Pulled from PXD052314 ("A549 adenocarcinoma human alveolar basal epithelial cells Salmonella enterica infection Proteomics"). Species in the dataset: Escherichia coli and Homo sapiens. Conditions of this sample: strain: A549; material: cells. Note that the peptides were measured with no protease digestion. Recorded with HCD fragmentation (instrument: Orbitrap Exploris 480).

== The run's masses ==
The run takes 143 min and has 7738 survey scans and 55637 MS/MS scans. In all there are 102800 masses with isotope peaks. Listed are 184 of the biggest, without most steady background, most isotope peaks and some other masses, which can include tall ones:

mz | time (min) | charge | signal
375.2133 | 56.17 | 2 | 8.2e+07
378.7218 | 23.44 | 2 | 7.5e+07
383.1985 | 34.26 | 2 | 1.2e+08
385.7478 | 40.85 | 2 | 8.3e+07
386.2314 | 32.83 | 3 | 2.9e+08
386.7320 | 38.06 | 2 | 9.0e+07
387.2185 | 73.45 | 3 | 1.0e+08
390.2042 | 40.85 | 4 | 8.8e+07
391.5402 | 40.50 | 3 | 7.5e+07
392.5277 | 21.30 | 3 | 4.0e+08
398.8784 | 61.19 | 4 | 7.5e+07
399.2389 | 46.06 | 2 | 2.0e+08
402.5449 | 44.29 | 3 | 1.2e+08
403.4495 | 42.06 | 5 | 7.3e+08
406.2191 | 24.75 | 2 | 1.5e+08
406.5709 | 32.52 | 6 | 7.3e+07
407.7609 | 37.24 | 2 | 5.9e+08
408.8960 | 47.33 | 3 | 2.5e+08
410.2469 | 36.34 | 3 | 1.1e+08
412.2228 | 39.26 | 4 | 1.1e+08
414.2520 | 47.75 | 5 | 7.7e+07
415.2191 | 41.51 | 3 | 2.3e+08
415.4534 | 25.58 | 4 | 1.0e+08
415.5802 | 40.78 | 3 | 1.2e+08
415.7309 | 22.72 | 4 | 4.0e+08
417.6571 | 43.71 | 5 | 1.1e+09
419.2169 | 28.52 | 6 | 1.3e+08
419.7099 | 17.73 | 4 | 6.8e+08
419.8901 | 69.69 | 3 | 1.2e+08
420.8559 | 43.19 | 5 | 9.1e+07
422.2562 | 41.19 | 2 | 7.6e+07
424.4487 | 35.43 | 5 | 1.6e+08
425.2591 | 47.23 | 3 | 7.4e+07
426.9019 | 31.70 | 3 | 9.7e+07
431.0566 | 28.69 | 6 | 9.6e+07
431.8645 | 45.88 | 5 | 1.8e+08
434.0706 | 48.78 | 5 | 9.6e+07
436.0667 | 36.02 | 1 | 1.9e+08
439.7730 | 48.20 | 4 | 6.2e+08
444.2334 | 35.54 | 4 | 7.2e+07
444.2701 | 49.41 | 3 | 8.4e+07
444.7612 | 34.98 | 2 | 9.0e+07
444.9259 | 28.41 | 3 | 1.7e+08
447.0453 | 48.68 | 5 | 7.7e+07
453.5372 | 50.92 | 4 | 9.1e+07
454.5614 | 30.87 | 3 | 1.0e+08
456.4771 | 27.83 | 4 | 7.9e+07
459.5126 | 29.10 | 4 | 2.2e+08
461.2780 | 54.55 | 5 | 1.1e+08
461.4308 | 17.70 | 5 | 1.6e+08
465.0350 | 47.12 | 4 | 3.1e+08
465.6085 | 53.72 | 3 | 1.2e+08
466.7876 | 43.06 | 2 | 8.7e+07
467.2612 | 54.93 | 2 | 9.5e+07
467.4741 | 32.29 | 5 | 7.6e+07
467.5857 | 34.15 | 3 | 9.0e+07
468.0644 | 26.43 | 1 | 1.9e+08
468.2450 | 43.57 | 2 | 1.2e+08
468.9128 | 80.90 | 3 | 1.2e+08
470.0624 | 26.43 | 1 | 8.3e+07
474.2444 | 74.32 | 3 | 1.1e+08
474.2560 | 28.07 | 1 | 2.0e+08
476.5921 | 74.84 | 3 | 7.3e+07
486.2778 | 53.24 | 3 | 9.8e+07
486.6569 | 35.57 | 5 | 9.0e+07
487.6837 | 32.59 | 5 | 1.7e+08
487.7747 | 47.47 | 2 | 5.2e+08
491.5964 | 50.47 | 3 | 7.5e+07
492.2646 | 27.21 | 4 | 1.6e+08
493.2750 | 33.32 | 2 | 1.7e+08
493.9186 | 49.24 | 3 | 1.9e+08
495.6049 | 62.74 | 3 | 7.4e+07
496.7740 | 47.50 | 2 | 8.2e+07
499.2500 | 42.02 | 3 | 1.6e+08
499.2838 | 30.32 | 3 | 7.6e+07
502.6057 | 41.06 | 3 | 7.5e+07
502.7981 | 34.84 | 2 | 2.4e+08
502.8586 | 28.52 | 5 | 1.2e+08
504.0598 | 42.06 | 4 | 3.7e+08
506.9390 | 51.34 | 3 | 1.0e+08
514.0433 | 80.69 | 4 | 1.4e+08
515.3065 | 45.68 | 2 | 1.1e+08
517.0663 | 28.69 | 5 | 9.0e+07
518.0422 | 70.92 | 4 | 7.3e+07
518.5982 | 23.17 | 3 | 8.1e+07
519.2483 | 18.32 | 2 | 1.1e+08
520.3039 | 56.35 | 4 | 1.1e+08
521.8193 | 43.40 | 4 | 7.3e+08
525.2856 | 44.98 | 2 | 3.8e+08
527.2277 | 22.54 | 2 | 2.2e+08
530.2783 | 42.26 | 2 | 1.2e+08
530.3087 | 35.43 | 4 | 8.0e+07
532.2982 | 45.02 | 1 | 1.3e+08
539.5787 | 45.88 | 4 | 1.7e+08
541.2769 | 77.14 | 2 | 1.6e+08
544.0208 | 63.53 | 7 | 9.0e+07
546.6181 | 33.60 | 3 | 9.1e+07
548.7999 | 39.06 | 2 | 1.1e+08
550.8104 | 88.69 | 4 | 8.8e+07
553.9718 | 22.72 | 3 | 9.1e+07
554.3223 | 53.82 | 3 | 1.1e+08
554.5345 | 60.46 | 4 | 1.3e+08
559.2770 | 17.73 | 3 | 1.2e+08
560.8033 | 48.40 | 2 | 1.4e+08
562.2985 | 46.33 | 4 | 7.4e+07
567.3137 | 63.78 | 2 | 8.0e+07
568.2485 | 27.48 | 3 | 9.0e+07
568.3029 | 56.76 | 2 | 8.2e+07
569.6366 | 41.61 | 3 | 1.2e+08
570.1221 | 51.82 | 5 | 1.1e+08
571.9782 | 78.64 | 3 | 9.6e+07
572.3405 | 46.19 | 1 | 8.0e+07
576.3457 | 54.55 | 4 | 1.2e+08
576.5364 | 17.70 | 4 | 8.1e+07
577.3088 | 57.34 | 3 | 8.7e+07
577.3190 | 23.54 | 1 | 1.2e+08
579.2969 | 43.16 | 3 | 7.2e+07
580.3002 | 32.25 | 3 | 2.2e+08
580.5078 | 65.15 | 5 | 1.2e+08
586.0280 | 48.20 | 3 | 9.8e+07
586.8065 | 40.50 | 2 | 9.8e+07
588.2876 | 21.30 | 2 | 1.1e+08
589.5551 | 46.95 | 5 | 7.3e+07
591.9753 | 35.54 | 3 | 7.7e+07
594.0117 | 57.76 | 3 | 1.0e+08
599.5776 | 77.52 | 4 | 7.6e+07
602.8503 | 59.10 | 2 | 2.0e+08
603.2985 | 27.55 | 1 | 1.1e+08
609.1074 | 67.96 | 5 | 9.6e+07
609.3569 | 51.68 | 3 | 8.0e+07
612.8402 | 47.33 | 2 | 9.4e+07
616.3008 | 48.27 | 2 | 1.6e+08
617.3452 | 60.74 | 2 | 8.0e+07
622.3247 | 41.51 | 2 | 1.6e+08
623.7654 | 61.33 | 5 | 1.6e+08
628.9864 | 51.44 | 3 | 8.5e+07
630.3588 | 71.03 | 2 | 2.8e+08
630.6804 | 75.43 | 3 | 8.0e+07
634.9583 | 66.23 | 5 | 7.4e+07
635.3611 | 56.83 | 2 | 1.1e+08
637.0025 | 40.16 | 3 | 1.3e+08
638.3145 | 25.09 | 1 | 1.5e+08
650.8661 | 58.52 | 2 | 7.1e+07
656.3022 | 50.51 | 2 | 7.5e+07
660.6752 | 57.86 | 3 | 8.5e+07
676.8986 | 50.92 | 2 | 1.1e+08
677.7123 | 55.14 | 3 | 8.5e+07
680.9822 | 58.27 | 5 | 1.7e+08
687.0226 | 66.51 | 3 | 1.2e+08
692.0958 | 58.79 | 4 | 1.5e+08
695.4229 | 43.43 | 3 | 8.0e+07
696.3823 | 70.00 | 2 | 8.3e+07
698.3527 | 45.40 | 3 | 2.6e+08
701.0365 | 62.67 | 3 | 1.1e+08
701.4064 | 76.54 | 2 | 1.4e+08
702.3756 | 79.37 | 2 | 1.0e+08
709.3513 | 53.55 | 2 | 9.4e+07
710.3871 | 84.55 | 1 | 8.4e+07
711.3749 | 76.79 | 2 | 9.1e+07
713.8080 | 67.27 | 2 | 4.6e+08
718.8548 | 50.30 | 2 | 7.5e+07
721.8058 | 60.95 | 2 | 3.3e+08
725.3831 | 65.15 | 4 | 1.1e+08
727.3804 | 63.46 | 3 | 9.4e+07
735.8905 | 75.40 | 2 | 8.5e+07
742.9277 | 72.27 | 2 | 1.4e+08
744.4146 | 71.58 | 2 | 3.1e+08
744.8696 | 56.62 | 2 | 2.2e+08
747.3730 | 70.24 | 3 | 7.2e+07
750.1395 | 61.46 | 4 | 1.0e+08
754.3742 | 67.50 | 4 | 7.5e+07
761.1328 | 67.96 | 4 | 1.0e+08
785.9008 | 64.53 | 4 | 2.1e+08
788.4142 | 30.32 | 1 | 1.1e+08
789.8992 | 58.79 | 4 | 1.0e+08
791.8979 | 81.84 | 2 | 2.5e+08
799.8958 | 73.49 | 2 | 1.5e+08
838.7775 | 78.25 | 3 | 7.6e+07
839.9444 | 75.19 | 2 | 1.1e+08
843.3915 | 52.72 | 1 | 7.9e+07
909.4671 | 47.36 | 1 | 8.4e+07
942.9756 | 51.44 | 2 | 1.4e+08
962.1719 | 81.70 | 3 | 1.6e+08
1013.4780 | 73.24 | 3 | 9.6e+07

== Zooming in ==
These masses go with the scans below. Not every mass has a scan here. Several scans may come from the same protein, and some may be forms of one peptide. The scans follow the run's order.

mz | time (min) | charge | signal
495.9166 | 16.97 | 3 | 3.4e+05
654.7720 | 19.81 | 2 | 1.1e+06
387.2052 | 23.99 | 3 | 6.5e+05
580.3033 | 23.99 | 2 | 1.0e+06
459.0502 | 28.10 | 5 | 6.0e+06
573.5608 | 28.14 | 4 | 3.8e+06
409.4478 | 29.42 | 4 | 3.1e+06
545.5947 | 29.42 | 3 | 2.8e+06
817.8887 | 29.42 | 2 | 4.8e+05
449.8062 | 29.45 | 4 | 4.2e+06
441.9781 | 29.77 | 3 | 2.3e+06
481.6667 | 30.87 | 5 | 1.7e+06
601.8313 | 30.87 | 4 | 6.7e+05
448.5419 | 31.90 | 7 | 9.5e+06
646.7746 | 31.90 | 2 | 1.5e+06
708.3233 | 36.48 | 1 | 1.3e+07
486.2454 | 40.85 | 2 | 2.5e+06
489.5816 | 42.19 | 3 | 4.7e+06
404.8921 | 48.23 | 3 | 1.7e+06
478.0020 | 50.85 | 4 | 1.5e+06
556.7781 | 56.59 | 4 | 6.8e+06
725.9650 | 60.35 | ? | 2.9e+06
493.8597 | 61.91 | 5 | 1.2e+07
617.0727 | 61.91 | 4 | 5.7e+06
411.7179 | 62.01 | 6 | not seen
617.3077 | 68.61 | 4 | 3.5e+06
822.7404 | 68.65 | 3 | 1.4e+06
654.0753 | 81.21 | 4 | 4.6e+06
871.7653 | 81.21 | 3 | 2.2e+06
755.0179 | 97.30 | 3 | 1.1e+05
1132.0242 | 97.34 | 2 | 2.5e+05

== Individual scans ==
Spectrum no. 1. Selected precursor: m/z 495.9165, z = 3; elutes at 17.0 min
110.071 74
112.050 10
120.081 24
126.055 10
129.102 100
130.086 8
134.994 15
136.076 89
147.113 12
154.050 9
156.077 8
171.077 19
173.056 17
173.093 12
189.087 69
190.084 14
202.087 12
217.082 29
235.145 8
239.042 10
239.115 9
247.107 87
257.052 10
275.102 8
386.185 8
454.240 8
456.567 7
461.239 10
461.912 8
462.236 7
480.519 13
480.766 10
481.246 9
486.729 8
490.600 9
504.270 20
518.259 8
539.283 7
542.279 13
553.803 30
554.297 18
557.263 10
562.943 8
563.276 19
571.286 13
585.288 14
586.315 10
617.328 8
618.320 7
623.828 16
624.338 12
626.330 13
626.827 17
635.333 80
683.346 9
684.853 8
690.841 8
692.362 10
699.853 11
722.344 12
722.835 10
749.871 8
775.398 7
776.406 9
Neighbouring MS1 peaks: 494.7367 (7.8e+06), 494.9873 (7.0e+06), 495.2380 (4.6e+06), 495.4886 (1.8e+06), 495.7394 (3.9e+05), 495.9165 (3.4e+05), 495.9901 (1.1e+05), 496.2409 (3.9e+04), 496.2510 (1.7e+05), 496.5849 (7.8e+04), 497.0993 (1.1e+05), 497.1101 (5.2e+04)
Best candidate: SEYVSRMKETQK, high, 98%
From: Heat shock protein HSP 90-beta (HSP90AB1, P08238)
Fragment assignments: 129.102 [y1-H2O] | 130.086 [y1-NH3] | 136.076 [imm. Y] | 147.113 [y1] | 189.087 [a2] | 217.082 [b2] | 504.270 [y8²⁺] | 553.803 [y9²⁺] | 626.330 [y10-H2O²⁺] | 626.827 [y10-NH3²⁺] | 635.333 [y10²⁺] | 690.841 [y11-H2O²⁺] | 699.853 [y11²⁺] | 722.344 [b6]

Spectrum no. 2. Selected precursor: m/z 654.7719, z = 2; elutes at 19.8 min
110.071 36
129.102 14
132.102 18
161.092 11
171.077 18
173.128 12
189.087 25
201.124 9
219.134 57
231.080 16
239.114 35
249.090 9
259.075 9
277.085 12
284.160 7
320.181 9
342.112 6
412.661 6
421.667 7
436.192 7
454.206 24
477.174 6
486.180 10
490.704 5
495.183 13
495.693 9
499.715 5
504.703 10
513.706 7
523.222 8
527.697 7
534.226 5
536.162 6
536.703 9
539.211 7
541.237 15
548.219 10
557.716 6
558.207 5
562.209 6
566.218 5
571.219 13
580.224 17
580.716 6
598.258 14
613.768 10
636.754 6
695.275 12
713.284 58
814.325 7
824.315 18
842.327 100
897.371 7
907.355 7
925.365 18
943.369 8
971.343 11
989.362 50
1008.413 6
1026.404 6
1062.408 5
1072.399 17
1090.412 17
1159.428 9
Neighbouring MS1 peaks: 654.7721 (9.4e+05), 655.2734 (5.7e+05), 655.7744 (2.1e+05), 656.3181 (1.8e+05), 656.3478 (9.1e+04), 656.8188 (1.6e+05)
Best candidate: HTSQSGDEM[Oxidation]TSL, high, 99%
From: Heat shock protein HSP 90-beta (HSP90AB1, P08238)
Fragment assignments: 110.071 [imm. H] | 132.102 [y1] | 161.092 [internal TS-CO] | 171.077 [internal TS-H2O] | 189.087 [internal TS] | 201.124 [y2-H2O] | 219.134 [y2] | 231.080 [internal M[Oxidation]T-H2O] | 239.114 [b2] | 249.090 [internal M[Oxidation]T] | 259.075 [internal EM[Oxidation]-H2O] | 277.085 [internal EM[Oxidation]] | 320.181 [y3] | 412.661 [b8-H2O²⁺] | 421.667 [b8²⁺] | 436.192 [b4-H2O] | 454.206 [b4] | 486.180 [b9-H2O²⁺] | 495.183 [b9²⁺] | 523.222 [b5-H2O] | 536.703 [b10-H2O²⁺] | 541.237 [b5] | 580.224 [b11-H2O²⁺] | 580.716 [b11-NH3²⁺] | 598.258 [b6] | 695.275 [b7-H2O] | 713.284 [b7] | 824.315 [b8-H2O] | 842.327 [b8] | 925.365 [b9-CH4SO] | 971.343 [b9-H2O] | 989.362 [b9] | 1072.399 [b10-H2O] | 1090.412 [b10] | 1159.428 [b11-H2O]

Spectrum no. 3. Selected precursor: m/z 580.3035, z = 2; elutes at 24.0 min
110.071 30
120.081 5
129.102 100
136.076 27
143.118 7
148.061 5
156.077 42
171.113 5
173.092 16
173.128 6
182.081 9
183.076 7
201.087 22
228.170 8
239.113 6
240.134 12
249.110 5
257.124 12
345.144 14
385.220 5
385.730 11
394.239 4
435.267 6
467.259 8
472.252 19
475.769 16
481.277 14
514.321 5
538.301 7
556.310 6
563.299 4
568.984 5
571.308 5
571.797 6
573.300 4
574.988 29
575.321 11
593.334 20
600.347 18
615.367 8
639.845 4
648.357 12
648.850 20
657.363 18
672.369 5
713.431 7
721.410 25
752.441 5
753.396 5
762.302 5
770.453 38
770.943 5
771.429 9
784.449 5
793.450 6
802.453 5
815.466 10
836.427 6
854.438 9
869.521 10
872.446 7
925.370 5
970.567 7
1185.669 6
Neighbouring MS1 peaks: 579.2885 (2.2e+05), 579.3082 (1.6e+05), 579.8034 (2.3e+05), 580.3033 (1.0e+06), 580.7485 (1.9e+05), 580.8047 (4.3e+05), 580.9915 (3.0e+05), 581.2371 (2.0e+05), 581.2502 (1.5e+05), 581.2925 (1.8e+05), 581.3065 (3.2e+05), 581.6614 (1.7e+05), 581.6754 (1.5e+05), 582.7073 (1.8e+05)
Best candidate: KETQKSIYY, fairly high, 90%
From: Heat shock protein HSP 90-beta (HSP90AB1, P08238)
Fragment assignments: 136.076 [imm. Y] | 182.081 [y1] | 240.134 [b2-H2O] | 345.144 [y2] | 571.308 [precursor-H2O²⁺] | 571.797 [precursor-NH3²⁺] | 815.466 [b7]
Apparently also in the isolation window: EAVKQGSATVGLKSKTH [z=3] - 156.077 [y1] | 201.087 [b2] | 257.124 [y2] | 385.220 [y3] | 472.252 [y4] | 556.310 [b5] | 600.347 [y5] | 713.431 [y6] | 770.453 [y7] | 869.521 [y8] | 872.446 [b9] | 970.567 [y9]

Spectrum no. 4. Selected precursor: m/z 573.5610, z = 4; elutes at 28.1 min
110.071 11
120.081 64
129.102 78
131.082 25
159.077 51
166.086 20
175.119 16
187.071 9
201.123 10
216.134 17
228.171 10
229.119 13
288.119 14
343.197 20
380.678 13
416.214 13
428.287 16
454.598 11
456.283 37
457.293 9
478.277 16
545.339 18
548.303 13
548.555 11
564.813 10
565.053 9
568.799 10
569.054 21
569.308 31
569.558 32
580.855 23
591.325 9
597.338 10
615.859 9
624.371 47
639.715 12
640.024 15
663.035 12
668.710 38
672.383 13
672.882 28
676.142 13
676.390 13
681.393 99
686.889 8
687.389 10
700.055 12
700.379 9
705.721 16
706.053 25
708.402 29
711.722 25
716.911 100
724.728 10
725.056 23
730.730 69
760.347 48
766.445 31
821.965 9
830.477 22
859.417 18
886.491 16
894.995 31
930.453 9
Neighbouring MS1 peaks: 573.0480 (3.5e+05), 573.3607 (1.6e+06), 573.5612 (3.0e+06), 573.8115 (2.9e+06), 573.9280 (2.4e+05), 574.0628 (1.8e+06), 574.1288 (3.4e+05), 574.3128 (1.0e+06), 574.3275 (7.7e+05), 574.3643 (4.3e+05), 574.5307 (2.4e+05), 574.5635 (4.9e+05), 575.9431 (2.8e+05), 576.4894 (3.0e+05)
Best candidate: TGESKEQVANSAFVERVRKR, high, 99%
From: Heat shock protein HSP 90-beta (HSP90AB1, P08238)
Fragment assignments: 120.081 [imm. F] | 131.082 [a2] | 159.077 [b2] | 175.119 [y1] | 187.071 [internal GE] | 201.123 [internal VE-CO] | 216.134 [internal SK] | 229.119 [internal VE] | 288.119 [b3] | 380.678 [b7²⁺] | 454.598 [y11³⁺] | 478.277 [y12³⁺] | 545.339 [y8²⁺] | 548.303 [y19⁴⁺] | 548.555 [y19⁴⁺+i] | 569.054 [precursor-H2O⁴⁺] | 569.308 [precursor-NH3⁴⁺] | 569.558 [precursor-NH3⁴⁺+i] | 580.855 [y9²⁺] | 615.859 [y10-NH3²⁺] | 624.371 [y10²⁺] | 668.710 [y17³⁺] | 672.383 [y11-H2O²⁺] | 672.882 [y11-NH3²⁺] | 681.393 [y11²⁺] | 708.402 [y12-NH3²⁺] | 711.722 [y18³⁺] | 716.911 [y12²⁺] | 730.730 [y19³⁺] | 760.347 [b7] | 766.445 [y13²⁺] | 821.965 [y14-NH3²⁺] | 830.477 [y14²⁺] | 859.417 [b8] | 886.491 [y15-NH3²⁺] | 894.995 [y15²⁺] | 930.453 [b9]

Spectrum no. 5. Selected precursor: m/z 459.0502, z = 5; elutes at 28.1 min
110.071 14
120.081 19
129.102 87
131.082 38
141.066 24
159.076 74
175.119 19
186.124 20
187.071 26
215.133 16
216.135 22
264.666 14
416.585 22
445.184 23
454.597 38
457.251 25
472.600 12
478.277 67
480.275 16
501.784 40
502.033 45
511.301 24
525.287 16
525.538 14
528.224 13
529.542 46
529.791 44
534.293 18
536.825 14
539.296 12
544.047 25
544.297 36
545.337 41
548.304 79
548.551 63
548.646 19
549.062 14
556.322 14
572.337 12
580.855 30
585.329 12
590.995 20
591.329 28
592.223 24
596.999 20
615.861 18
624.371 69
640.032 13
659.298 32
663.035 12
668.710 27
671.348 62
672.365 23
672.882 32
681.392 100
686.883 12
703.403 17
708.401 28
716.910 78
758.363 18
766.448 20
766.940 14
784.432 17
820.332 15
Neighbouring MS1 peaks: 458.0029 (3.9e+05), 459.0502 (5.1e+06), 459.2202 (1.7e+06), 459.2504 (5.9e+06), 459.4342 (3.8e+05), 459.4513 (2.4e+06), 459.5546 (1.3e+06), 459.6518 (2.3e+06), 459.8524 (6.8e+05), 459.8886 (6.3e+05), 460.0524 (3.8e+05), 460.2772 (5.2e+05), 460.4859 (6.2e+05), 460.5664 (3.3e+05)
Same neutral mass as scan 4, at another charge and at about the same time. Shared peaks include scan 4's y9²⁺, y10²⁺, y11²⁺, y11³⁺, y12²⁺, y12³⁺, y13²⁺ and y17³⁺.
Best candidate: TGESKEQVANSAFVERVRKR, high, 99%
From: Heat shock protein HSP 90-beta (HSP90AB1, P08238)
Fragment assignments: 120.081 [imm. F] | 131.082 [a2] | 141.066 [b2-H2O] | 159.076 [b2] | 175.119 [y1] | 187.071 [internal GE] | 216.135 [internal SK] | 416.585 [y10³⁺] | 454.597 [y11³⁺] | 478.277 [y12³⁺] | 511.301 [y13³⁺] | 536.825 [y8-NH3²⁺] | 545.337 [y8²⁺] | 572.337 [y9-NH3²⁺] | 580.855 [y9²⁺] | 596.999 [y15³⁺] | 615.861 [y10-NH3²⁺] | 624.371 [y10²⁺] | 668.710 [y17³⁺] | 672.882 [y11-NH3²⁺] | 681.392 [y11²⁺] | 708.401 [y12-NH3²⁺] | 716.910 [y12²⁺] | 766.448 [y13²⁺]

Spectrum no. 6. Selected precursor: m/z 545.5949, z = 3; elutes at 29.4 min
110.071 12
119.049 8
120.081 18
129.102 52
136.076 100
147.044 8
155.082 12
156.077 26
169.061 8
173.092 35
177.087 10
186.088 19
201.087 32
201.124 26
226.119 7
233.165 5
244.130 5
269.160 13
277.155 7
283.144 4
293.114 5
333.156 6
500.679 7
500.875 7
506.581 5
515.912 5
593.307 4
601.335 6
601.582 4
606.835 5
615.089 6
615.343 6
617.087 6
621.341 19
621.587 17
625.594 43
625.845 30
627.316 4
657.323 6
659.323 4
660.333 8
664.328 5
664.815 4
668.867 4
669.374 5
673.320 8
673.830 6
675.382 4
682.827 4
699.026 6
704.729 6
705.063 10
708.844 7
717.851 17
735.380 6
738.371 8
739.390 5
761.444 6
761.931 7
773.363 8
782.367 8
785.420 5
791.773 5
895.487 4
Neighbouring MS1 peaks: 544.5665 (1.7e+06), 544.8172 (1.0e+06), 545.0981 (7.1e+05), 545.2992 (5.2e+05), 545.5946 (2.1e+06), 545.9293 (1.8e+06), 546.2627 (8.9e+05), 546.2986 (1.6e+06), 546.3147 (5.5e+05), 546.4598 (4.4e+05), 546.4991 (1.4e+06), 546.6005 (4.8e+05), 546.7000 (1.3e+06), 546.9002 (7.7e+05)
Best candidate: AEDKENYKKFYEA, high, 99%
From: Heat shock protein HSP 90-beta (HSP90AB1, P08238)
Fragment assignments: 120.081 [imm. F] | 136.076 [imm. Y] | 173.092 [a2] | 201.087 [b2] | 627.316 [b10²⁺] | 657.323 [y5] | 660.333 [y10²⁺] | 708.844 [b11²⁺] | 717.851 [y11²⁺] | 773.363 [b12²⁺] | 782.367 [y12²⁺] | 785.420 [y6]

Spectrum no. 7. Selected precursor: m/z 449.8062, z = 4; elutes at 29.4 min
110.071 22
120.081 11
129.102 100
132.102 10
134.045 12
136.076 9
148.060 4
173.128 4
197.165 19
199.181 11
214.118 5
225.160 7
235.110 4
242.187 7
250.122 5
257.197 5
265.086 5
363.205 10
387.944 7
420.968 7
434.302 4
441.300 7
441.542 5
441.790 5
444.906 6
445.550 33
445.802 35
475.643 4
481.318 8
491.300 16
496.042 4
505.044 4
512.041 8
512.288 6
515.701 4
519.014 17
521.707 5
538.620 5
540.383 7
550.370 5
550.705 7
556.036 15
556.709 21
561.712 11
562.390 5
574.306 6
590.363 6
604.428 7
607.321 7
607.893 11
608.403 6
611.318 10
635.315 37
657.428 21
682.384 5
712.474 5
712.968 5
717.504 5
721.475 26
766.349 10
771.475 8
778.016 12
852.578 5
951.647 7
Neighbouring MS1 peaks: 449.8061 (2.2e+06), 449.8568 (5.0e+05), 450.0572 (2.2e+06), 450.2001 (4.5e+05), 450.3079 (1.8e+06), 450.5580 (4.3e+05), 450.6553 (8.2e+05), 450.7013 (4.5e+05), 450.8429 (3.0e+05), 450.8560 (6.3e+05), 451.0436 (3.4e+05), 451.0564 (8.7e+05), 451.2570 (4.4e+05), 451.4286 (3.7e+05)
Best candidate: KILKVIRKNLVKKCL, low, 50%; else KILKVIRKNIVKKCL, low, 50%
The sequence fits with Ile and with Leu.
From: Heat shock protein HSP 90-beta (HSP90AB1, P08238) (or a close relative)
Fragment assignments under the best match: 132.102 [y1] | 225.160 [b2-NH3] | 235.110 [y2] | 242.187 [b2] | 363.205 [y3] | 445.550 [precursor-NH3⁴⁺] | 445.802 [precursor-NH3⁴⁺+i] | 481.318 [y12³⁺] | 491.300 [y4] | 519.014 [y13³⁺] | 556.709 [y14³⁺] | 590.363 [y5] | 607.893 [y10²⁺] | 657.428 [y11²⁺] | 712.968 [y12-NH3²⁺] | 717.504 [b12²⁺] | 721.475 [y12²⁺] | 778.016 [y13²⁺]

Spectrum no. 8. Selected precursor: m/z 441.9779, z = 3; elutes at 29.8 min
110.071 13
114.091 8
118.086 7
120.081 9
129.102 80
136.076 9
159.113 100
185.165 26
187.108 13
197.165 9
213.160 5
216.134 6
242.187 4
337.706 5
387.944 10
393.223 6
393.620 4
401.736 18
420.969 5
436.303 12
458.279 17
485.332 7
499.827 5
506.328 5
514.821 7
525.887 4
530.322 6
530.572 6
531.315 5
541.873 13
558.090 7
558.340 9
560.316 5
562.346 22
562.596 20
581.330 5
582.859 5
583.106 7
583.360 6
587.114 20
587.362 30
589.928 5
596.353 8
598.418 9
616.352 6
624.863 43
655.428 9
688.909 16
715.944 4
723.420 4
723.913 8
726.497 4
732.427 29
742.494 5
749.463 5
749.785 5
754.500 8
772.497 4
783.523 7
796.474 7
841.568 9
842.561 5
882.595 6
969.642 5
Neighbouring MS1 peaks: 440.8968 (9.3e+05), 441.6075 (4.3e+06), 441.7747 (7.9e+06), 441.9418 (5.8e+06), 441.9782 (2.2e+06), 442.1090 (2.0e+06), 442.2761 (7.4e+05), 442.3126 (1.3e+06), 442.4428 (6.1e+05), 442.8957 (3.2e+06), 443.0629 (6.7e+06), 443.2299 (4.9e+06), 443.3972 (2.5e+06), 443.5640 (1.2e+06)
Best candidate: KILKVIRKNLV, low, 45%; else KILKVIRKNIV, low, 45%
The sequence fits with Ile and with Leu.
From: Heat shock protein HSP 90-beta (HSP90AB1, P08238) (or a close relative)
Fragment assignments under the best match: 118.086 [y1] | 213.160 [y2-H2O] | 242.187 [b2] | 436.303 [precursor-NH3³⁺] | 485.332 [y8²⁺] | 541.873 [y9²⁺] | 598.418 [y10²⁺] | 742.494 [y6] | 841.568 [y7]

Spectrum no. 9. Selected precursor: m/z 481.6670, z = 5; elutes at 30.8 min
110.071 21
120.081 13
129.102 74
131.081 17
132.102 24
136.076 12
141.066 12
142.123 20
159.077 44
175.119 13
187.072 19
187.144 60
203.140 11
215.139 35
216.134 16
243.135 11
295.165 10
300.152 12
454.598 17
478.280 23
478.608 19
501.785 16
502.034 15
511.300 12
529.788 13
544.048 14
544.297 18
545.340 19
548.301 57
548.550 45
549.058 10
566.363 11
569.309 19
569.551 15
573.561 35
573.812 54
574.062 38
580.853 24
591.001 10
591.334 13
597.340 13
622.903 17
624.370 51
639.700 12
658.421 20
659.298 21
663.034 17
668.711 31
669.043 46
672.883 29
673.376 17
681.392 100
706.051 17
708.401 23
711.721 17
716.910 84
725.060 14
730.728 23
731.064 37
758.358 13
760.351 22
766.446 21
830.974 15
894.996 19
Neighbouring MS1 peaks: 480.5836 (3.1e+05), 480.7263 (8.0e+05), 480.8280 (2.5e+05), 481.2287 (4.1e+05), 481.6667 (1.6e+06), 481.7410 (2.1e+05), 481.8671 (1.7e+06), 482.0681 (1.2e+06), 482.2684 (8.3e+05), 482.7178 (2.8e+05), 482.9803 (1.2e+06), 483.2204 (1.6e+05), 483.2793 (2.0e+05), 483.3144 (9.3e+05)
Compared with scan 4, this peptide measures about 113.08 Da heavier. Shared peaks include that scan's y11³⁺, y12²⁺, y12³⁺, y13²⁺, y15²⁺, y17³⁺, y18³⁺ and y19³⁺.
Best candidate: ITGESKEQVANSAFVERVRKR, high, 99%
From: Heat shock protein HSP 90-beta (HSP90AB1, P08238)
Fragment assignments: 120.081 [imm. F] | 175.119 [y1] | 187.144 [a2] | 215.139 [b2] | 300.152 [b6-NH3²⁺] | 454.598 [y11³⁺] | 478.280 [y12³⁺] | 511.300 [y13³⁺] | 545.340 [y8²⁺] | 580.853 [y9²⁺] | 624.370 [y10²⁺] | 639.700 [y16³⁺] | 668.711 [y17³⁺] | 669.043 [y17³⁺+i] | 672.883 [y11-NH3²⁺] | 681.392 [y11²⁺] | 708.401 [y12-NH3²⁺] | 711.721 [y18³⁺] | 716.910 [y12²⁺] | 730.728 [y19³⁺] | 731.064 [y19³⁺+i] | 766.446 [y13²⁺] | 894.996 [y15²⁺]

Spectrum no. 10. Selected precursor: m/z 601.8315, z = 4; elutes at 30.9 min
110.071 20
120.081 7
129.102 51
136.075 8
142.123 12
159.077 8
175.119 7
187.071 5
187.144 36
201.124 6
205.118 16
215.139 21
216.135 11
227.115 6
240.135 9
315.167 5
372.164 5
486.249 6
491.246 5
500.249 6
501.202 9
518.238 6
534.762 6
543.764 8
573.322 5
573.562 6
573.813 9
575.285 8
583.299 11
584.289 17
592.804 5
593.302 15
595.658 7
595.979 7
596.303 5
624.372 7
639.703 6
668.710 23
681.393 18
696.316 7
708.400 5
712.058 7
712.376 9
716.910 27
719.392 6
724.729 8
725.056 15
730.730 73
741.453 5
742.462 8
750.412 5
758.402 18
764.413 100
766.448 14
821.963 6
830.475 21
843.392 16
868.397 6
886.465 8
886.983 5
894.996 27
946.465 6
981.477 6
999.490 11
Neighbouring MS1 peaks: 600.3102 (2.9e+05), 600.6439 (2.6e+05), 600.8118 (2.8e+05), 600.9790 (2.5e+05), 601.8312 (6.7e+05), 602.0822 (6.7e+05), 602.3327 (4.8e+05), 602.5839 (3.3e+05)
The same neutral mass as scan 9, at another charge and at about the same time. Shared peaks include that scan's y10²⁺, y11²⁺, y12²⁺, y13²⁺, y15²⁺, y16³⁺, y17³⁺ and y19³⁺.
Best candidate: ITGESKEQVANSAFVERVRKR, high, 99%
From: Heat shock protein HSP 90-beta (HSP90AB1, P08238)
Fragment assignments: 120.081 [imm. F] | 159.077 [internal TG] | 175.119 [y1] | 187.071 [internal GE] | 187.144 [a2] | 215.139 [b2] | 216.135 [internal SK] | 573.562 [y20⁴⁺] | 573.813 [y20⁴⁺+i] | 624.372 [y10²⁺] | 639.703 [y16³⁺] | 668.710 [y17³⁺] | 681.393 [y11²⁺] | 708.400 [y12-NH3²⁺] | 716.910 [y12²⁺] | 730.730 [y19³⁺] | 764.413 [y20³⁺] | 766.448 [y13²⁺] | 821.963 [y14-NH3²⁺] | 830.475 [y14²⁺] | 894.996 [y15²⁺]

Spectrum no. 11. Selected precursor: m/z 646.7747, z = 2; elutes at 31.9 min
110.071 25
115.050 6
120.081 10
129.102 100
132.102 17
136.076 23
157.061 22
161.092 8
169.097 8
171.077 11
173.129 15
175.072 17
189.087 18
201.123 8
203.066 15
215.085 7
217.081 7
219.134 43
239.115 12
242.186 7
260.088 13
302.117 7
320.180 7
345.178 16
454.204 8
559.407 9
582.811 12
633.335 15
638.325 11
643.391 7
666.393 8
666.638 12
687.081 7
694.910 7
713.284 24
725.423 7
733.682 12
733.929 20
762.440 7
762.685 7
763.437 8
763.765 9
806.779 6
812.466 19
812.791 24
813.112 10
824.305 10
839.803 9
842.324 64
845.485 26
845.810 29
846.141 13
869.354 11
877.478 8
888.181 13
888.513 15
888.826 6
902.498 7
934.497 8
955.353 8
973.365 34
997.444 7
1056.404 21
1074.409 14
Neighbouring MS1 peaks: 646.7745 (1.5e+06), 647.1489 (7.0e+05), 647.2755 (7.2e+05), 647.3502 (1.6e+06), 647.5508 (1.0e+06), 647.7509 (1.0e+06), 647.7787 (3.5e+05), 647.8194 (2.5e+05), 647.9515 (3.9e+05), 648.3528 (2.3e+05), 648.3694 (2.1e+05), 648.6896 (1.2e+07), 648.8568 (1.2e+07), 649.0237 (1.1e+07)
Relative to scan 2, the neutral mass is about 15.99 Da lighter. Shared peaks include that scan's b2, b4, b7, b8, y1, y2 and y3. Moved by the same mass: that scan's b9 to 973.365, b10 to 1074.409.
Best candidate: HTSQSGDEMTSL, high, 99%
From: Heat shock protein HSP 90-beta (HSP90AB1, P08238)
Fragment assignments: 110.071 [imm. H] | 132.102 [y1] | 201.123 [y2-H2O] | 219.134 [y2] | 239.115 [b2] | 260.088 [internal SGD] | 320.180 [y3] | 454.204 [b4] | 713.284 [b7] | 824.305 [b8-H2O] | 842.324 [b8] | 955.353 [b9-H2O] | 973.365 [b9] | 1056.404 [b10-H2O] | 1074.409 [b10]

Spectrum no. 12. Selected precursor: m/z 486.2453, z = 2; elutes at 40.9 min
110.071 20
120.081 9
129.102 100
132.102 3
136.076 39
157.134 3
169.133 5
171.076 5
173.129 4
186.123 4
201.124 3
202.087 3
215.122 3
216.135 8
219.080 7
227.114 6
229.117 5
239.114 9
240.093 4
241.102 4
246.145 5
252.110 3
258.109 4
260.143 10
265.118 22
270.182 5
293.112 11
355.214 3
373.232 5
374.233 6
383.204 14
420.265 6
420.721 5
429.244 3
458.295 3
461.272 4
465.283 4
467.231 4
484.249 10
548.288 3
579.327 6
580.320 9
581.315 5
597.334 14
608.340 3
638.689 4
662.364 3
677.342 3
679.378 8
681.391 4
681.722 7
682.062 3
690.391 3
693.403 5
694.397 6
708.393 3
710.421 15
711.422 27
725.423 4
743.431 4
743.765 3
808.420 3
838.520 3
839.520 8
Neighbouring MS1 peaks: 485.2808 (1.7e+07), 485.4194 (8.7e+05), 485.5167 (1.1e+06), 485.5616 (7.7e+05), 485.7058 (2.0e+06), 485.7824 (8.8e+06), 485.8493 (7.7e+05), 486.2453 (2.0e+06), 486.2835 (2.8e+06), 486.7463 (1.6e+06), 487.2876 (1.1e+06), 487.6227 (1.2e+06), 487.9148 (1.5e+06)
Best candidate: YEAFSKNL, high, 99%
From: Heat shock protein HSP 90-beta (HSP90AB1, P08238)
Fragment assignments: 120.081 [imm. F] | 132.102 [y1] | 136.076 [imm. Y] | 229.117 [y2-NH3] | 246.145 [y2] | 265.118 [a2] | 293.112 [b2] | 461.272 [y4] | 608.340 [y5] | 679.378 [y6] | 808.420 [y7]

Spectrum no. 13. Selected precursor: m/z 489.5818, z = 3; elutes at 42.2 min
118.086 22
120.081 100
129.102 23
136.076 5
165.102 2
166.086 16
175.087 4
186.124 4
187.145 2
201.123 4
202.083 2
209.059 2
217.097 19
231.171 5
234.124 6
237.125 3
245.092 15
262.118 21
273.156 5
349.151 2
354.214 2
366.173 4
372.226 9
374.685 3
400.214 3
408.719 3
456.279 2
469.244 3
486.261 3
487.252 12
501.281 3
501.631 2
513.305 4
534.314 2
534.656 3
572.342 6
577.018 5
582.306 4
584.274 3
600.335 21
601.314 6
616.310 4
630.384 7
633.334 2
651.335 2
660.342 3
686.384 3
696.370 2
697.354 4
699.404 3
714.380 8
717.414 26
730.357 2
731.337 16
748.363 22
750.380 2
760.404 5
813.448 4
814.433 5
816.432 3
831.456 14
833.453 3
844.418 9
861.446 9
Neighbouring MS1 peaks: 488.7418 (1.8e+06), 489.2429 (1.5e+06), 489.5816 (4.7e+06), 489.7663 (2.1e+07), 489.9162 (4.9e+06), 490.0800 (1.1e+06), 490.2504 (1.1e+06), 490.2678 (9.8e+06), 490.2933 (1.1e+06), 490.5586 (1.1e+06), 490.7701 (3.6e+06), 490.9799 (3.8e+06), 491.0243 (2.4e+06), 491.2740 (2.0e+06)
Best candidate: none found

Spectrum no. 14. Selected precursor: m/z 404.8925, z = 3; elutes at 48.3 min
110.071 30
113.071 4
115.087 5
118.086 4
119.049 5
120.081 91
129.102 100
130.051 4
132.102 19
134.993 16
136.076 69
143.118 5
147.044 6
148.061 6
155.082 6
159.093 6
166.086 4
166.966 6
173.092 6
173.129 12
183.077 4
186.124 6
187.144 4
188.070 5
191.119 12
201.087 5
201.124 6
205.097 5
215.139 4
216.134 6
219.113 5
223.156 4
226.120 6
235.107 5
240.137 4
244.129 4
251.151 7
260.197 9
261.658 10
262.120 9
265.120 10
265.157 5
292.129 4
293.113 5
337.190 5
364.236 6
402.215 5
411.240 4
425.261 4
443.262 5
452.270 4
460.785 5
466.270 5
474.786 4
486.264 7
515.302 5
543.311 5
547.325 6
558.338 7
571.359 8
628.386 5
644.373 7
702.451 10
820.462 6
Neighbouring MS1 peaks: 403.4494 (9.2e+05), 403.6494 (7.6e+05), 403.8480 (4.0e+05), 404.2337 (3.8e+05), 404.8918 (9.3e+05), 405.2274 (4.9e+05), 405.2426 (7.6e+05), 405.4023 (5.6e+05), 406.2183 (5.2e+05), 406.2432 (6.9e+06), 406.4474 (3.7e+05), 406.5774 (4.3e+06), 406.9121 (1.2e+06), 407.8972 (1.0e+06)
Compared with scan 12, the neutral mass is about 241.18 Da heavier. Recurring here: scan 12's b2 and y1. Shifted by that mass: that scan's y4 to 702.451 (y6 here).
Best candidate: YEAFSKNLKL, high, 99%
From: Heat shock protein HSP 90-beta (HSP90AB1, P08238)
Fragment assignments: 120.081 [imm. F] | 132.102 [y1] | 136.076 [imm. Y] | 187.144 [y3²⁺] | 260.197 [y2] | 265.120 [a2] | 293.113 [b2] | 425.261 [y7²⁺] | 443.262 [internal SKNL] | 452.270 [y8-NH3²⁺] | 460.785 [y8²⁺] | 702.451 [y6]

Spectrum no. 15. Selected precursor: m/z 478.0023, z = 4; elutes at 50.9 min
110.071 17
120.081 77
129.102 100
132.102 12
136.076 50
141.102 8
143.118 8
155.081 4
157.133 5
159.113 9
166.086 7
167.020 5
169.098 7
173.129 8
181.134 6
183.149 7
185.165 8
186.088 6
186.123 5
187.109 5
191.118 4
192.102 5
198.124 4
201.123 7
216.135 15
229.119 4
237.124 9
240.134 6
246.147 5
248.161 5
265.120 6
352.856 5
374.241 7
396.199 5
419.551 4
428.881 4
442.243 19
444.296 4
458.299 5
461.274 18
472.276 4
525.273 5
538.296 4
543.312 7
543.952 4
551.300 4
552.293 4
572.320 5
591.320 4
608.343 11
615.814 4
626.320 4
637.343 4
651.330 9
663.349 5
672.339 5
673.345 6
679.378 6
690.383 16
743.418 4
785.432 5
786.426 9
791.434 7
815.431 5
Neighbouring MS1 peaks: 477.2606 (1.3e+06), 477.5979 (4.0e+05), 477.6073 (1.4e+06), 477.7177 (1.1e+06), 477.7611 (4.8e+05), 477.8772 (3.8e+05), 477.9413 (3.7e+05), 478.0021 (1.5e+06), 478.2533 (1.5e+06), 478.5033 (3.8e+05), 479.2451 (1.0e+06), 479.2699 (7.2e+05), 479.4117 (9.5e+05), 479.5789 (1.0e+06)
Compared with scan 12, this peptide measures about 937.50 Da heavier. The peaks in common include that scan's y1, y2, y4, y5 and y6.
Best candidate: KENYKKFYEAFSKNL, high, 99%
From: Heat shock protein HSP 90-beta (HSP90AB1, P08238)
Fragment assignments: 120.081 [imm. F] | 132.102 [y1] | 136.076 [imm. Y] | 229.119 [y2-NH3] | 240.134 [b2-H2O] | 246.147 [y2] | 374.241 [y3] | 396.199 [y7-NH3²⁺] | 461.274 [y4] | 551.300 [b8²⁺] | 591.320 [y5-NH3] | 608.343 [y5] | 615.814 [b9²⁺] | 651.330 [b10²⁺] | 663.349 [b5] | 679.378 [y6] | 791.434 [b6]

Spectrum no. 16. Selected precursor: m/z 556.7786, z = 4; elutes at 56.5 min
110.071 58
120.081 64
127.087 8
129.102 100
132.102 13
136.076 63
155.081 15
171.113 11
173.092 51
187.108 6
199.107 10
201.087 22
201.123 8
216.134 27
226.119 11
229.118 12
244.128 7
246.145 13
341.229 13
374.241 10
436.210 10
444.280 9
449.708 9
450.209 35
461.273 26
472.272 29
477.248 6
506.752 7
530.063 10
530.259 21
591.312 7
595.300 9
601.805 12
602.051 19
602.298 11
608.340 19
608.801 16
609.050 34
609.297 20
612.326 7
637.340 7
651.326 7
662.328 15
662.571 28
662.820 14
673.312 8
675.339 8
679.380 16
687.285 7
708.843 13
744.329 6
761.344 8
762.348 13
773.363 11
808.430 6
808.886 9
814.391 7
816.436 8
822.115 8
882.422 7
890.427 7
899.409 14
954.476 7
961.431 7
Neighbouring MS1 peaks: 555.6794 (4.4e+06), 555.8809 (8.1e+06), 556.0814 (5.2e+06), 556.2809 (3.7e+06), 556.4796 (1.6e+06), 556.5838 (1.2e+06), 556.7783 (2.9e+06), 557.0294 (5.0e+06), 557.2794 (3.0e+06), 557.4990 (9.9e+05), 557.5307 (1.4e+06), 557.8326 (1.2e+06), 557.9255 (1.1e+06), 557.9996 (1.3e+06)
Against scan 15, this peptide measures about 315.11 Da heavier. The peaks in common include that scan's y1, y2, y3, y4, y5 and y6. Moved by the same mass, divided by the ion's charge: that scan's b8²⁺ to 708.843 (b11²⁺ here), b9²⁺ to 773.363 (b12²⁺ here), b10²⁺ to 808.886 (b13²⁺ here).
Best candidate: AEDKENYKKFYEAFSKNL, high, 99%
From: Heat shock protein HSP 90-beta (HSP90AB1, P08238)
Fragment assignments: 120.081 [imm. F] | 132.102 [y1] | 136.076 [imm. Y] | 173.092 [a2] | 201.087 [b2] | 229.118 [y2-NH3] | 246.145 [y2] | 374.241 [y3] | 461.273 [y4] | 477.248 [y8-H2O²⁺] | 591.312 [y5-NH3] | 608.340 [y5] | 675.339 [y16³⁺] | 679.380 [y6] | 687.285 [b6] | 708.843 [b11²⁺] | 773.363 [b12²⁺] | 808.430 [y7] | 808.886 [b13²⁺] | 882.422 [b14²⁺] | 961.431 [b8-NH3]

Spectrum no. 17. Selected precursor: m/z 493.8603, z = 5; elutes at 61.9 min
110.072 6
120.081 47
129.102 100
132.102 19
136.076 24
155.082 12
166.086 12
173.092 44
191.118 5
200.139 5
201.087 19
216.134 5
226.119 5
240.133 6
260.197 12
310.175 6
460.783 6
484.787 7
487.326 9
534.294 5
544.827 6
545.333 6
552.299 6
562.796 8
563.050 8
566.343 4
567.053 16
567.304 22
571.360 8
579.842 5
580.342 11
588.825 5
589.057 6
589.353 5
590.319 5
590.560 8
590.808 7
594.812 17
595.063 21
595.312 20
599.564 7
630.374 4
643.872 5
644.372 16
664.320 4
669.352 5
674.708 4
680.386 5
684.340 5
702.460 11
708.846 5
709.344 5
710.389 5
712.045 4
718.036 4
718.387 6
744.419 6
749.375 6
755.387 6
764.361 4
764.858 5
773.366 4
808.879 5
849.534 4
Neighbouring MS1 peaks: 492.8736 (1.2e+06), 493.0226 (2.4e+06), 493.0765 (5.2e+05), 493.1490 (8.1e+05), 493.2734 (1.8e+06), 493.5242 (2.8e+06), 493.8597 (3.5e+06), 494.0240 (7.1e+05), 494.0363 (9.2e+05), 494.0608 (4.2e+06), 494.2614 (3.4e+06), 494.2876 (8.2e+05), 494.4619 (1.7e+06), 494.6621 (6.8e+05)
Compared with scan 16, the neutral mass is about 241.18 Da heavier. The peaks in common include scan 16's b2, b11²⁺, b12²⁺, b13²⁺ and y1. Shifted by that mass: that scan's y2 to 487.326 (y4 here), y4 to 702.460 (y6 here).
Best candidate: AEDKENYKKFYEAFSKNLKL, fairly high, 90%
From: Heat shock protein HSP 90-beta (HSP90AB1, P08238)
Fragment assignments: 120.081 [imm. F] | 132.102 [y1] | 136.076 [imm. Y] | 173.092 [a2] | 201.087 [b2] | 260.197 [y2] | 460.783 [y8²⁺] | 487.326 [y4] | 702.460 [y6] | 708.846 [b11²⁺] | 709.344 [b11²⁺+i] | 744.419 [y12²⁺] | 764.361 [b12-H2O²⁺] | 764.858 [b12-NH3²⁺] | 773.366 [b12²⁺] | 808.879 [b13²⁺]

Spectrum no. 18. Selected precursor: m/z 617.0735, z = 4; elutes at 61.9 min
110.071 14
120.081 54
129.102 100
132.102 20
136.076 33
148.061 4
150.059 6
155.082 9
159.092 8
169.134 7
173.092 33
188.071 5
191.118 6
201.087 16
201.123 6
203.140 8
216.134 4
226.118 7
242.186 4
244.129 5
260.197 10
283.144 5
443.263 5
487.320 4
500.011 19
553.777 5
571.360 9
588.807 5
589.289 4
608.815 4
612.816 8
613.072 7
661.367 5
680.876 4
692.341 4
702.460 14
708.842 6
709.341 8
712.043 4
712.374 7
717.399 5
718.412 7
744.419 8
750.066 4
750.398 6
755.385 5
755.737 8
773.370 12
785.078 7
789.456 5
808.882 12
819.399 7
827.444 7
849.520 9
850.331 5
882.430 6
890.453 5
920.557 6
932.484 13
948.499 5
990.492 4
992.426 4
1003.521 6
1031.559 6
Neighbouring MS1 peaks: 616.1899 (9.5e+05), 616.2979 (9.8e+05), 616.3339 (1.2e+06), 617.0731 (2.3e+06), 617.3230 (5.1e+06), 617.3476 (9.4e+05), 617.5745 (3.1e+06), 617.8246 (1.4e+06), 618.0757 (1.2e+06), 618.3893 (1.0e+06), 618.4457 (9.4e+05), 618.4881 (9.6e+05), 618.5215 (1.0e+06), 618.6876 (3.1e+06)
The same neutral mass as scan 17, in a different charge state and at about the same time. Shared peaks include that scan's b11²⁺, b12²⁺, b13²⁺, y1, y2, y4, y6 and y12²⁺.
Best candidate: AEDKENYKKFYEAFSKNLKL, high, 99%
From: Heat shock protein HSP 90-beta (HSP90AB1, P08238)
Fragment assignments: 120.081 [imm. F] | 132.102 [y1] | 136.076 [imm. Y] | 173.092 [a2] | 201.087 [b2] | 216.134 [internal SK] | 242.186 [y2-H2O] | 244.129 [internal DK] | 260.197 [y2] | 443.263 [internal SKNL] | 487.320 [y4] | 553.777 [b9²⁺] | 612.816 [precursor-NH3⁴⁺] | 613.072 [precursor-NH3⁴⁺+i] | 702.460 [y6] | 708.842 [b11²⁺] | 709.341 [b11²⁺+i] | 717.399 [y17³⁺] | 744.419 [y12²⁺] | 755.737 [y18³⁺] | 773.370 [b12²⁺] | 808.882 [b13²⁺] | 849.520 [y7] | 882.430 [b14²⁺] | 920.557 [y8]

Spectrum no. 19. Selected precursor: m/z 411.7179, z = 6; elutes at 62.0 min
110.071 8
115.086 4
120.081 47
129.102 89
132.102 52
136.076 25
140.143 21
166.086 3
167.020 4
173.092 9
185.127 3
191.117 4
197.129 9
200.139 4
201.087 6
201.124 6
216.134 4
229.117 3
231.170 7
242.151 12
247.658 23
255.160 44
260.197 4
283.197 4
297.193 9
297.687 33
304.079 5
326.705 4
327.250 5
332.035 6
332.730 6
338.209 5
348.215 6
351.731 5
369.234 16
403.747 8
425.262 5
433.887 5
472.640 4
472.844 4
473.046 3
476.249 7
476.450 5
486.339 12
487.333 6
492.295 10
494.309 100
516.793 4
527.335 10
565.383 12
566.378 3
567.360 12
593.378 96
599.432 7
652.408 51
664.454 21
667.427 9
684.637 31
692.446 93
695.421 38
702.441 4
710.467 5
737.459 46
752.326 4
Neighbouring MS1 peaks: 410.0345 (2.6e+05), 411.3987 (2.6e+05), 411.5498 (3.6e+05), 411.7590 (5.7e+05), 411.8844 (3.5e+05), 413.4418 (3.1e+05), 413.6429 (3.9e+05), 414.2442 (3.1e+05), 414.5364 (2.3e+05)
The same neutral mass as scan 18, at another charge and at about the same time. The peaks in common include that scan's b2, y1, y2 and y4.
Best candidate: AEDKENYKKFYEAFSKNLKL, fairly high, 90%
From: Heat shock protein HSP 90-beta (HSP90AB1, P08238)
Fragment assignments: 120.081 [imm. F] | 132.102 [y1] | 136.076 [imm. Y] | 173.092 [a2] | 201.087 [b2] | 260.197 [y2] | 351.731 [y6²⁺] | 425.262 [y7²⁺] | 487.333 [y4] | 516.793 [y9-NH3²⁺] | 702.441 [y6]

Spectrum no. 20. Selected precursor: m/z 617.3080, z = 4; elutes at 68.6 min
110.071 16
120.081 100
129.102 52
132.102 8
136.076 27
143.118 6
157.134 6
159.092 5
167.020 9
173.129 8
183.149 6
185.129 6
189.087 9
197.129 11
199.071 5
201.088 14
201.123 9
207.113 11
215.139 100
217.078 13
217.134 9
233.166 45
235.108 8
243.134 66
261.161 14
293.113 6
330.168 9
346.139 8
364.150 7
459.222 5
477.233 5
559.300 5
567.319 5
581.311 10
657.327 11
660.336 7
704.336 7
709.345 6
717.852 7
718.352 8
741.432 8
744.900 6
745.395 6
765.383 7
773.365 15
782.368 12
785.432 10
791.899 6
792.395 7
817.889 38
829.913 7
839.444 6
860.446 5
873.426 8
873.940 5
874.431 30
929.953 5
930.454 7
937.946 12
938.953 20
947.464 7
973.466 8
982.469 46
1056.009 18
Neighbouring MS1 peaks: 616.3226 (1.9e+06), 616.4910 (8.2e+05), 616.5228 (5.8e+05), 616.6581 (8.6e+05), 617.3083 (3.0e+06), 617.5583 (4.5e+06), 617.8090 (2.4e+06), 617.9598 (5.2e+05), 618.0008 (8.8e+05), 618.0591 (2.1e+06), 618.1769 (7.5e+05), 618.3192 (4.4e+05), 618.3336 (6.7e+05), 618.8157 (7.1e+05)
Against scan 6, the neutral mass is about 831.44 Da heavier. Recurring here: scan 6's y5, y10²⁺, y11²⁺ and y12²⁺.
Best candidate: LELFSELAEDKENYKKFYEA, high, 99%
From: Heat shock protein HSP 90-beta (HSP90AB1, P08238)
Fragment assignments: 120.081 [imm. F] | 136.076 [imm. Y] | 157.134 [internal LA-CO] | 185.129 [internal LA] | 201.088 [y2-H2O] | 207.113 [internal FS-CO] | 215.139 [a2] | 233.166 [internal LF-CO] | 235.108 [internal FS] | 243.134 [b2] | 261.161 [internal LF] | 293.113 [internal YE] | 330.168 [internal SEL] | 364.150 [y3-H2O] | 477.233 [internal ELFS] | 657.327 [y5] | 660.336 [y10²⁺] | 704.336 [y17³⁺] | 717.852 [y11²⁺] | 718.352 [y11²⁺+i] | 773.365 [y12-H2O²⁺] | 782.368 [y12²⁺] | 817.889 [y13²⁺] | 874.431 [y14²⁺] | 929.953 [y15-H2O²⁺] | 930.454 [y15-H2O²⁺+i] | 938.953 [y15²⁺] | 973.466 [y16-H2O²⁺] | 982.469 [y16²⁺] | 1056.009 [y17²⁺]

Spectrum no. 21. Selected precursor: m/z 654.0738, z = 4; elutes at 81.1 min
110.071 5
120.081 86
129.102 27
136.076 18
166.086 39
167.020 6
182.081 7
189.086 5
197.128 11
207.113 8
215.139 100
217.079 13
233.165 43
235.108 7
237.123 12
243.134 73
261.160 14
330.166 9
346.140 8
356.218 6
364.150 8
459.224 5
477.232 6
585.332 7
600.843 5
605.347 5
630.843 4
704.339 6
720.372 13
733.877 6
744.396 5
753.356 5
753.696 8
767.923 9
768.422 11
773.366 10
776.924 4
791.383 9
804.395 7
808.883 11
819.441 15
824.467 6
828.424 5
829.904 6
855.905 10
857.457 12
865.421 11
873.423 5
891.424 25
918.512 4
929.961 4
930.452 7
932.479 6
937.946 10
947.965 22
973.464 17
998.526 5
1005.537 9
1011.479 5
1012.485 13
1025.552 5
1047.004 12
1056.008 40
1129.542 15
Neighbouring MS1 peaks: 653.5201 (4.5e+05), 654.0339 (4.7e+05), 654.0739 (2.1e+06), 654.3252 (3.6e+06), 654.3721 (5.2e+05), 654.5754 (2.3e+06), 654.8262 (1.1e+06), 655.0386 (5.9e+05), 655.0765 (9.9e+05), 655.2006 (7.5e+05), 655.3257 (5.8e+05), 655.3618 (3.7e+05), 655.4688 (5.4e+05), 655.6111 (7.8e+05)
Against scan 20, the neutral mass is about 147.06 Da heavier. Shared peaks include that scan's b2. Moved by the same mass, divided by the ion's charge: that scan's y5 to 804.395 (y6 here), y10²⁺ to 733.877 (y11²⁺ here), y11²⁺ to 791.383 (y12²⁺ here), y12²⁺ to 855.905 (y13²⁺ here), y13²⁺ to 891.424 (y14²⁺ here).
Best candidate: LELFSELAEDKENYKKFYEAF, high, 99%
From: Heat shock protein HSP 90-beta (HSP90AB1, P08238)
Fragment assignments: 120.081 [imm. F] | 136.076 [imm. Y] | 166.086 [y1] | 207.113 [internal FS-CO] | 215.139 [a2] | 233.165 [internal LF-CO] | 235.108 [internal FS] | 237.123 [y2] | 243.134 [b2] | 261.160 [internal LF] | 330.166 [internal SEL] | 346.140 [internal FSE-H2O] | 356.218 [b3] | 364.150 [internal FSE] | 477.232 [internal ELFS] | 704.339 [y17³⁺] | 733.877 [y11²⁺] | 753.356 [y18³⁺] | 753.696 [y18³⁺+i] | 791.383 [y12²⁺] | 804.395 [y6] | 855.905 [y13²⁺] | 891.424 [y14²⁺] | 947.965 [y15²⁺] | 1012.485 [y16²⁺] | 1047.004 [y17-H2O²⁺] | 1056.008 [y17²⁺] | 1129.542 [y18²⁺]
Apparently also in the isolation window: AFRVPTANVSVVDLTCRL [z=3] - 605.347 [y5] | 720.372 [y6] | 819.441 [y7] | 918.512 [y8] | 1005.537 [y9]

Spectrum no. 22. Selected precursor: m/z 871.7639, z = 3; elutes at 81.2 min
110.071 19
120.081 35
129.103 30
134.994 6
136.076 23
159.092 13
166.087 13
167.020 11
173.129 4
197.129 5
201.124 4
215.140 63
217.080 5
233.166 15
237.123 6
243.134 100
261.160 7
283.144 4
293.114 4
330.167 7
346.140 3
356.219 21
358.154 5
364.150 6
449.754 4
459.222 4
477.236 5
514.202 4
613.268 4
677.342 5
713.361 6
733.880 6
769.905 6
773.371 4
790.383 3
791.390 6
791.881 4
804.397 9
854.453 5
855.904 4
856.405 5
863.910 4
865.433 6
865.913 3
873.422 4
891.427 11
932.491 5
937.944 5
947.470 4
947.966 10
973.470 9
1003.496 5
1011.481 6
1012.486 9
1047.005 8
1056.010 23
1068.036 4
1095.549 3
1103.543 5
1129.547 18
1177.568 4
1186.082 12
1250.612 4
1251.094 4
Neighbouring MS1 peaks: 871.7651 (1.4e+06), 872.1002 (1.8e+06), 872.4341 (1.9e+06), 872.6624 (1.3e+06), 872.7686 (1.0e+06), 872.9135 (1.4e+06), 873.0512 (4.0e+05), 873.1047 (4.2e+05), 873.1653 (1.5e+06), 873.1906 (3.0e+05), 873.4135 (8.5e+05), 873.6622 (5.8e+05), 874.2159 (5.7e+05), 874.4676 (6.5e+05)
Same neutral mass as scan 21, at another charge and at about the same time. Shared peaks include scan 21's y11²⁺, y12²⁺, y13²⁺, y14²⁺, y15²⁺, y16²⁺, y17²⁺ and y18²⁺.
Best candidate: LELFSELAEDKENYKKFYEAF, high, 99%
From: Heat shock protein HSP 90-beta (HSP90AB1, P08238)
Fragment assignments: 120.081 [imm. F] | 136.076 [imm. Y] | 166.087 [y1] | 215.140 [a2] | 233.166 [internal LF-CO] | 237.123 [y2] | 243.134 [b2] | 261.160 [internal LF] | 293.114 [internal YE] | 330.167 [internal SEL] | 346.140 [internal FSE-H2O] | 356.219 [b3] | 364.150 [internal FSE] | 477.236 [internal ELFS] | 733.880 [y11²⁺] | 791.390 [y12²⁺] | 804.397 [y6] | 855.904 [y13²⁺] | 856.405 [y13²⁺+i] | 891.427 [y14²⁺] | 932.491 [y7] | 947.966 [y15²⁺] | 1003.496 [y16-H2O²⁺] | 1012.486 [y16²⁺] | 1047.005 [y17-H2O²⁺] | 1056.010 [y17²⁺] | 1095.549 [y8] | 1129.547 [y18²⁺] | 1177.568 [y19-NH3²⁺] | 1186.082 [y19²⁺] | 1250.612 [y20²⁺]

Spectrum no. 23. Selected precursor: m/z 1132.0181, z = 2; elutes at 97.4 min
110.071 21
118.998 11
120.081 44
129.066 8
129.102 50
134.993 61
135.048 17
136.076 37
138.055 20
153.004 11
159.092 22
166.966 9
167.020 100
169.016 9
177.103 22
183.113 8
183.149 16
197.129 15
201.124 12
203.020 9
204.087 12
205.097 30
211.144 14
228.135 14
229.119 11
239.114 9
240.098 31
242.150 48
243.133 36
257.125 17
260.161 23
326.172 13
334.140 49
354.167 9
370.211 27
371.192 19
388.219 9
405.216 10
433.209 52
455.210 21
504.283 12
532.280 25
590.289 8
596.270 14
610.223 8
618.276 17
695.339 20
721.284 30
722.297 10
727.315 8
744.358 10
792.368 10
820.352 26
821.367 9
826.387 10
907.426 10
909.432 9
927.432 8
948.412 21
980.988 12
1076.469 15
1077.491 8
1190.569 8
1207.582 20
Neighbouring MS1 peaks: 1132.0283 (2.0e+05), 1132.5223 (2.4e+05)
Best candidate: GFEVVYMTEPIDEYCVQQL, high, 99%
From: Heat shock protein HSP 90-beta (HSP90AB1, P08238) (or a close relative)
Fragment assignments: 120.081 [imm. F] | 136.076 [imm. Y] | 177.103 [a2] | 205.097 [b2] | 242.150 [y2-H2O] | 243.133 [y2-NH3] | 260.161 [y2] | 326.172 [internal PID] | 334.140 [b3] | 370.211 [y3-H2O] | 371.192 [y3-NH3] | 388.219 [y3] | 405.216 [a4] | 433.209 [b4] | 504.283 [a5] | 532.280 [b5] | 590.289 [y5] | 618.276 [internal PIDEY] | 695.339 [b6] | 721.284 [internal PIDEYC] | 826.387 [b7] | 909.432 [b8-H2O] | 927.432 [b8] | 1207.582 [y10]

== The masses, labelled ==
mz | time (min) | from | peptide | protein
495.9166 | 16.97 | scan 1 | SEYVSRMKETQK | HSP90AB1
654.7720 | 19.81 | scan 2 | HTSQSGDEM[Oxidation]TSL | HSP90AB1
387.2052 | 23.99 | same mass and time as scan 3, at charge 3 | KETQKSIYY | HSP90AB1
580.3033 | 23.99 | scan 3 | KETQKSIYY | HSP90AB1
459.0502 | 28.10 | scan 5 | TGESKEQVANSAFVERVRKR | HSP90AB1
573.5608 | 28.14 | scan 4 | TGESKEQVANSAFVERVRKR | HSP90AB1
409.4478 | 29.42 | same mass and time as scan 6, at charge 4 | AEDKENYKKFYEA | HSP90AB1
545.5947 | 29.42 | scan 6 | AEDKENYKKFYEA | HSP90AB1
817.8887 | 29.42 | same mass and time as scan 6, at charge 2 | AEDKENYKKFYEA | HSP90AB1
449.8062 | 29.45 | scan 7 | KILKVIRKNLVKKCL (I or L uncertain) | HSP90AB1 (or a close relative)
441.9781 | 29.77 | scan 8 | KILKVIRKNLV (I or L uncertain) | HSP90AB1 (or a close relative)
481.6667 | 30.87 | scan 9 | ITGESKEQVANSAFVERVRKR | HSP90AB1
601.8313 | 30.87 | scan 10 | ITGESKEQVANSAFVERVRKR | HSP90AB1
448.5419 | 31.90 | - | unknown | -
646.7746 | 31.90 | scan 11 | HTSQSGDEMTSL | HSP90AB1
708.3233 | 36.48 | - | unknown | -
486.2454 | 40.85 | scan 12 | YEAFSKNL | HSP90AB1
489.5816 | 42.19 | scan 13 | unknown | -
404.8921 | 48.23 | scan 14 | YEAFSKNLKL | HSP90AB1
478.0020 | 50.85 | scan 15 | KENYKKFYEAFSKNL | HSP90AB1
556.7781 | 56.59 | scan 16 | AEDKENYKKFYEAFSKNL | HSP90AB1
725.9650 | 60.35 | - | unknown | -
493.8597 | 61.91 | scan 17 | AEDKENYKKFYEAFSKNLKL | HSP90AB1
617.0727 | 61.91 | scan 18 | AEDKENYKKFYEAFSKNLKL | HSP90AB1
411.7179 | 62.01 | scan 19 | AEDKENYKKFYEAFSKNLKL | HSP90AB1
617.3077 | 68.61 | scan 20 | LELFSELAEDKENYKKFYEA | HSP90AB1
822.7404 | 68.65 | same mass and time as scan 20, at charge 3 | LELFSELAEDKENYKKFYEA | HSP90AB1
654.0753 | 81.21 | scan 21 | LELFSELAEDKENYKKFYEAF | HSP90AB1
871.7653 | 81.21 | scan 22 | LELFSELAEDKENYKKFYEAF | HSP90AB1
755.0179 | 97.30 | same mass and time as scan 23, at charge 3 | GFEVVYMTEPIDEYCVQQL | HSP90AB1 (or a close relative)
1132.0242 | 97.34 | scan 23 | GFEVVYMTEPIDEYCVQQL | HSP90AB1 (or a close relative)

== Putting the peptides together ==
- Scans 1, 2, 3, 4, 5, 6, 7, 8, 9, 10, 11, 12, 14, 15, 16, 17, 18, 19, 20, 21, 22 and 23: 16 peptides of Heat shock protein HSP 90-beta (HSP90AB1, P08238). These scans cover residues 399-439 and 458-525 of its 724 residues. 3 of the peptides could also come from a close relative.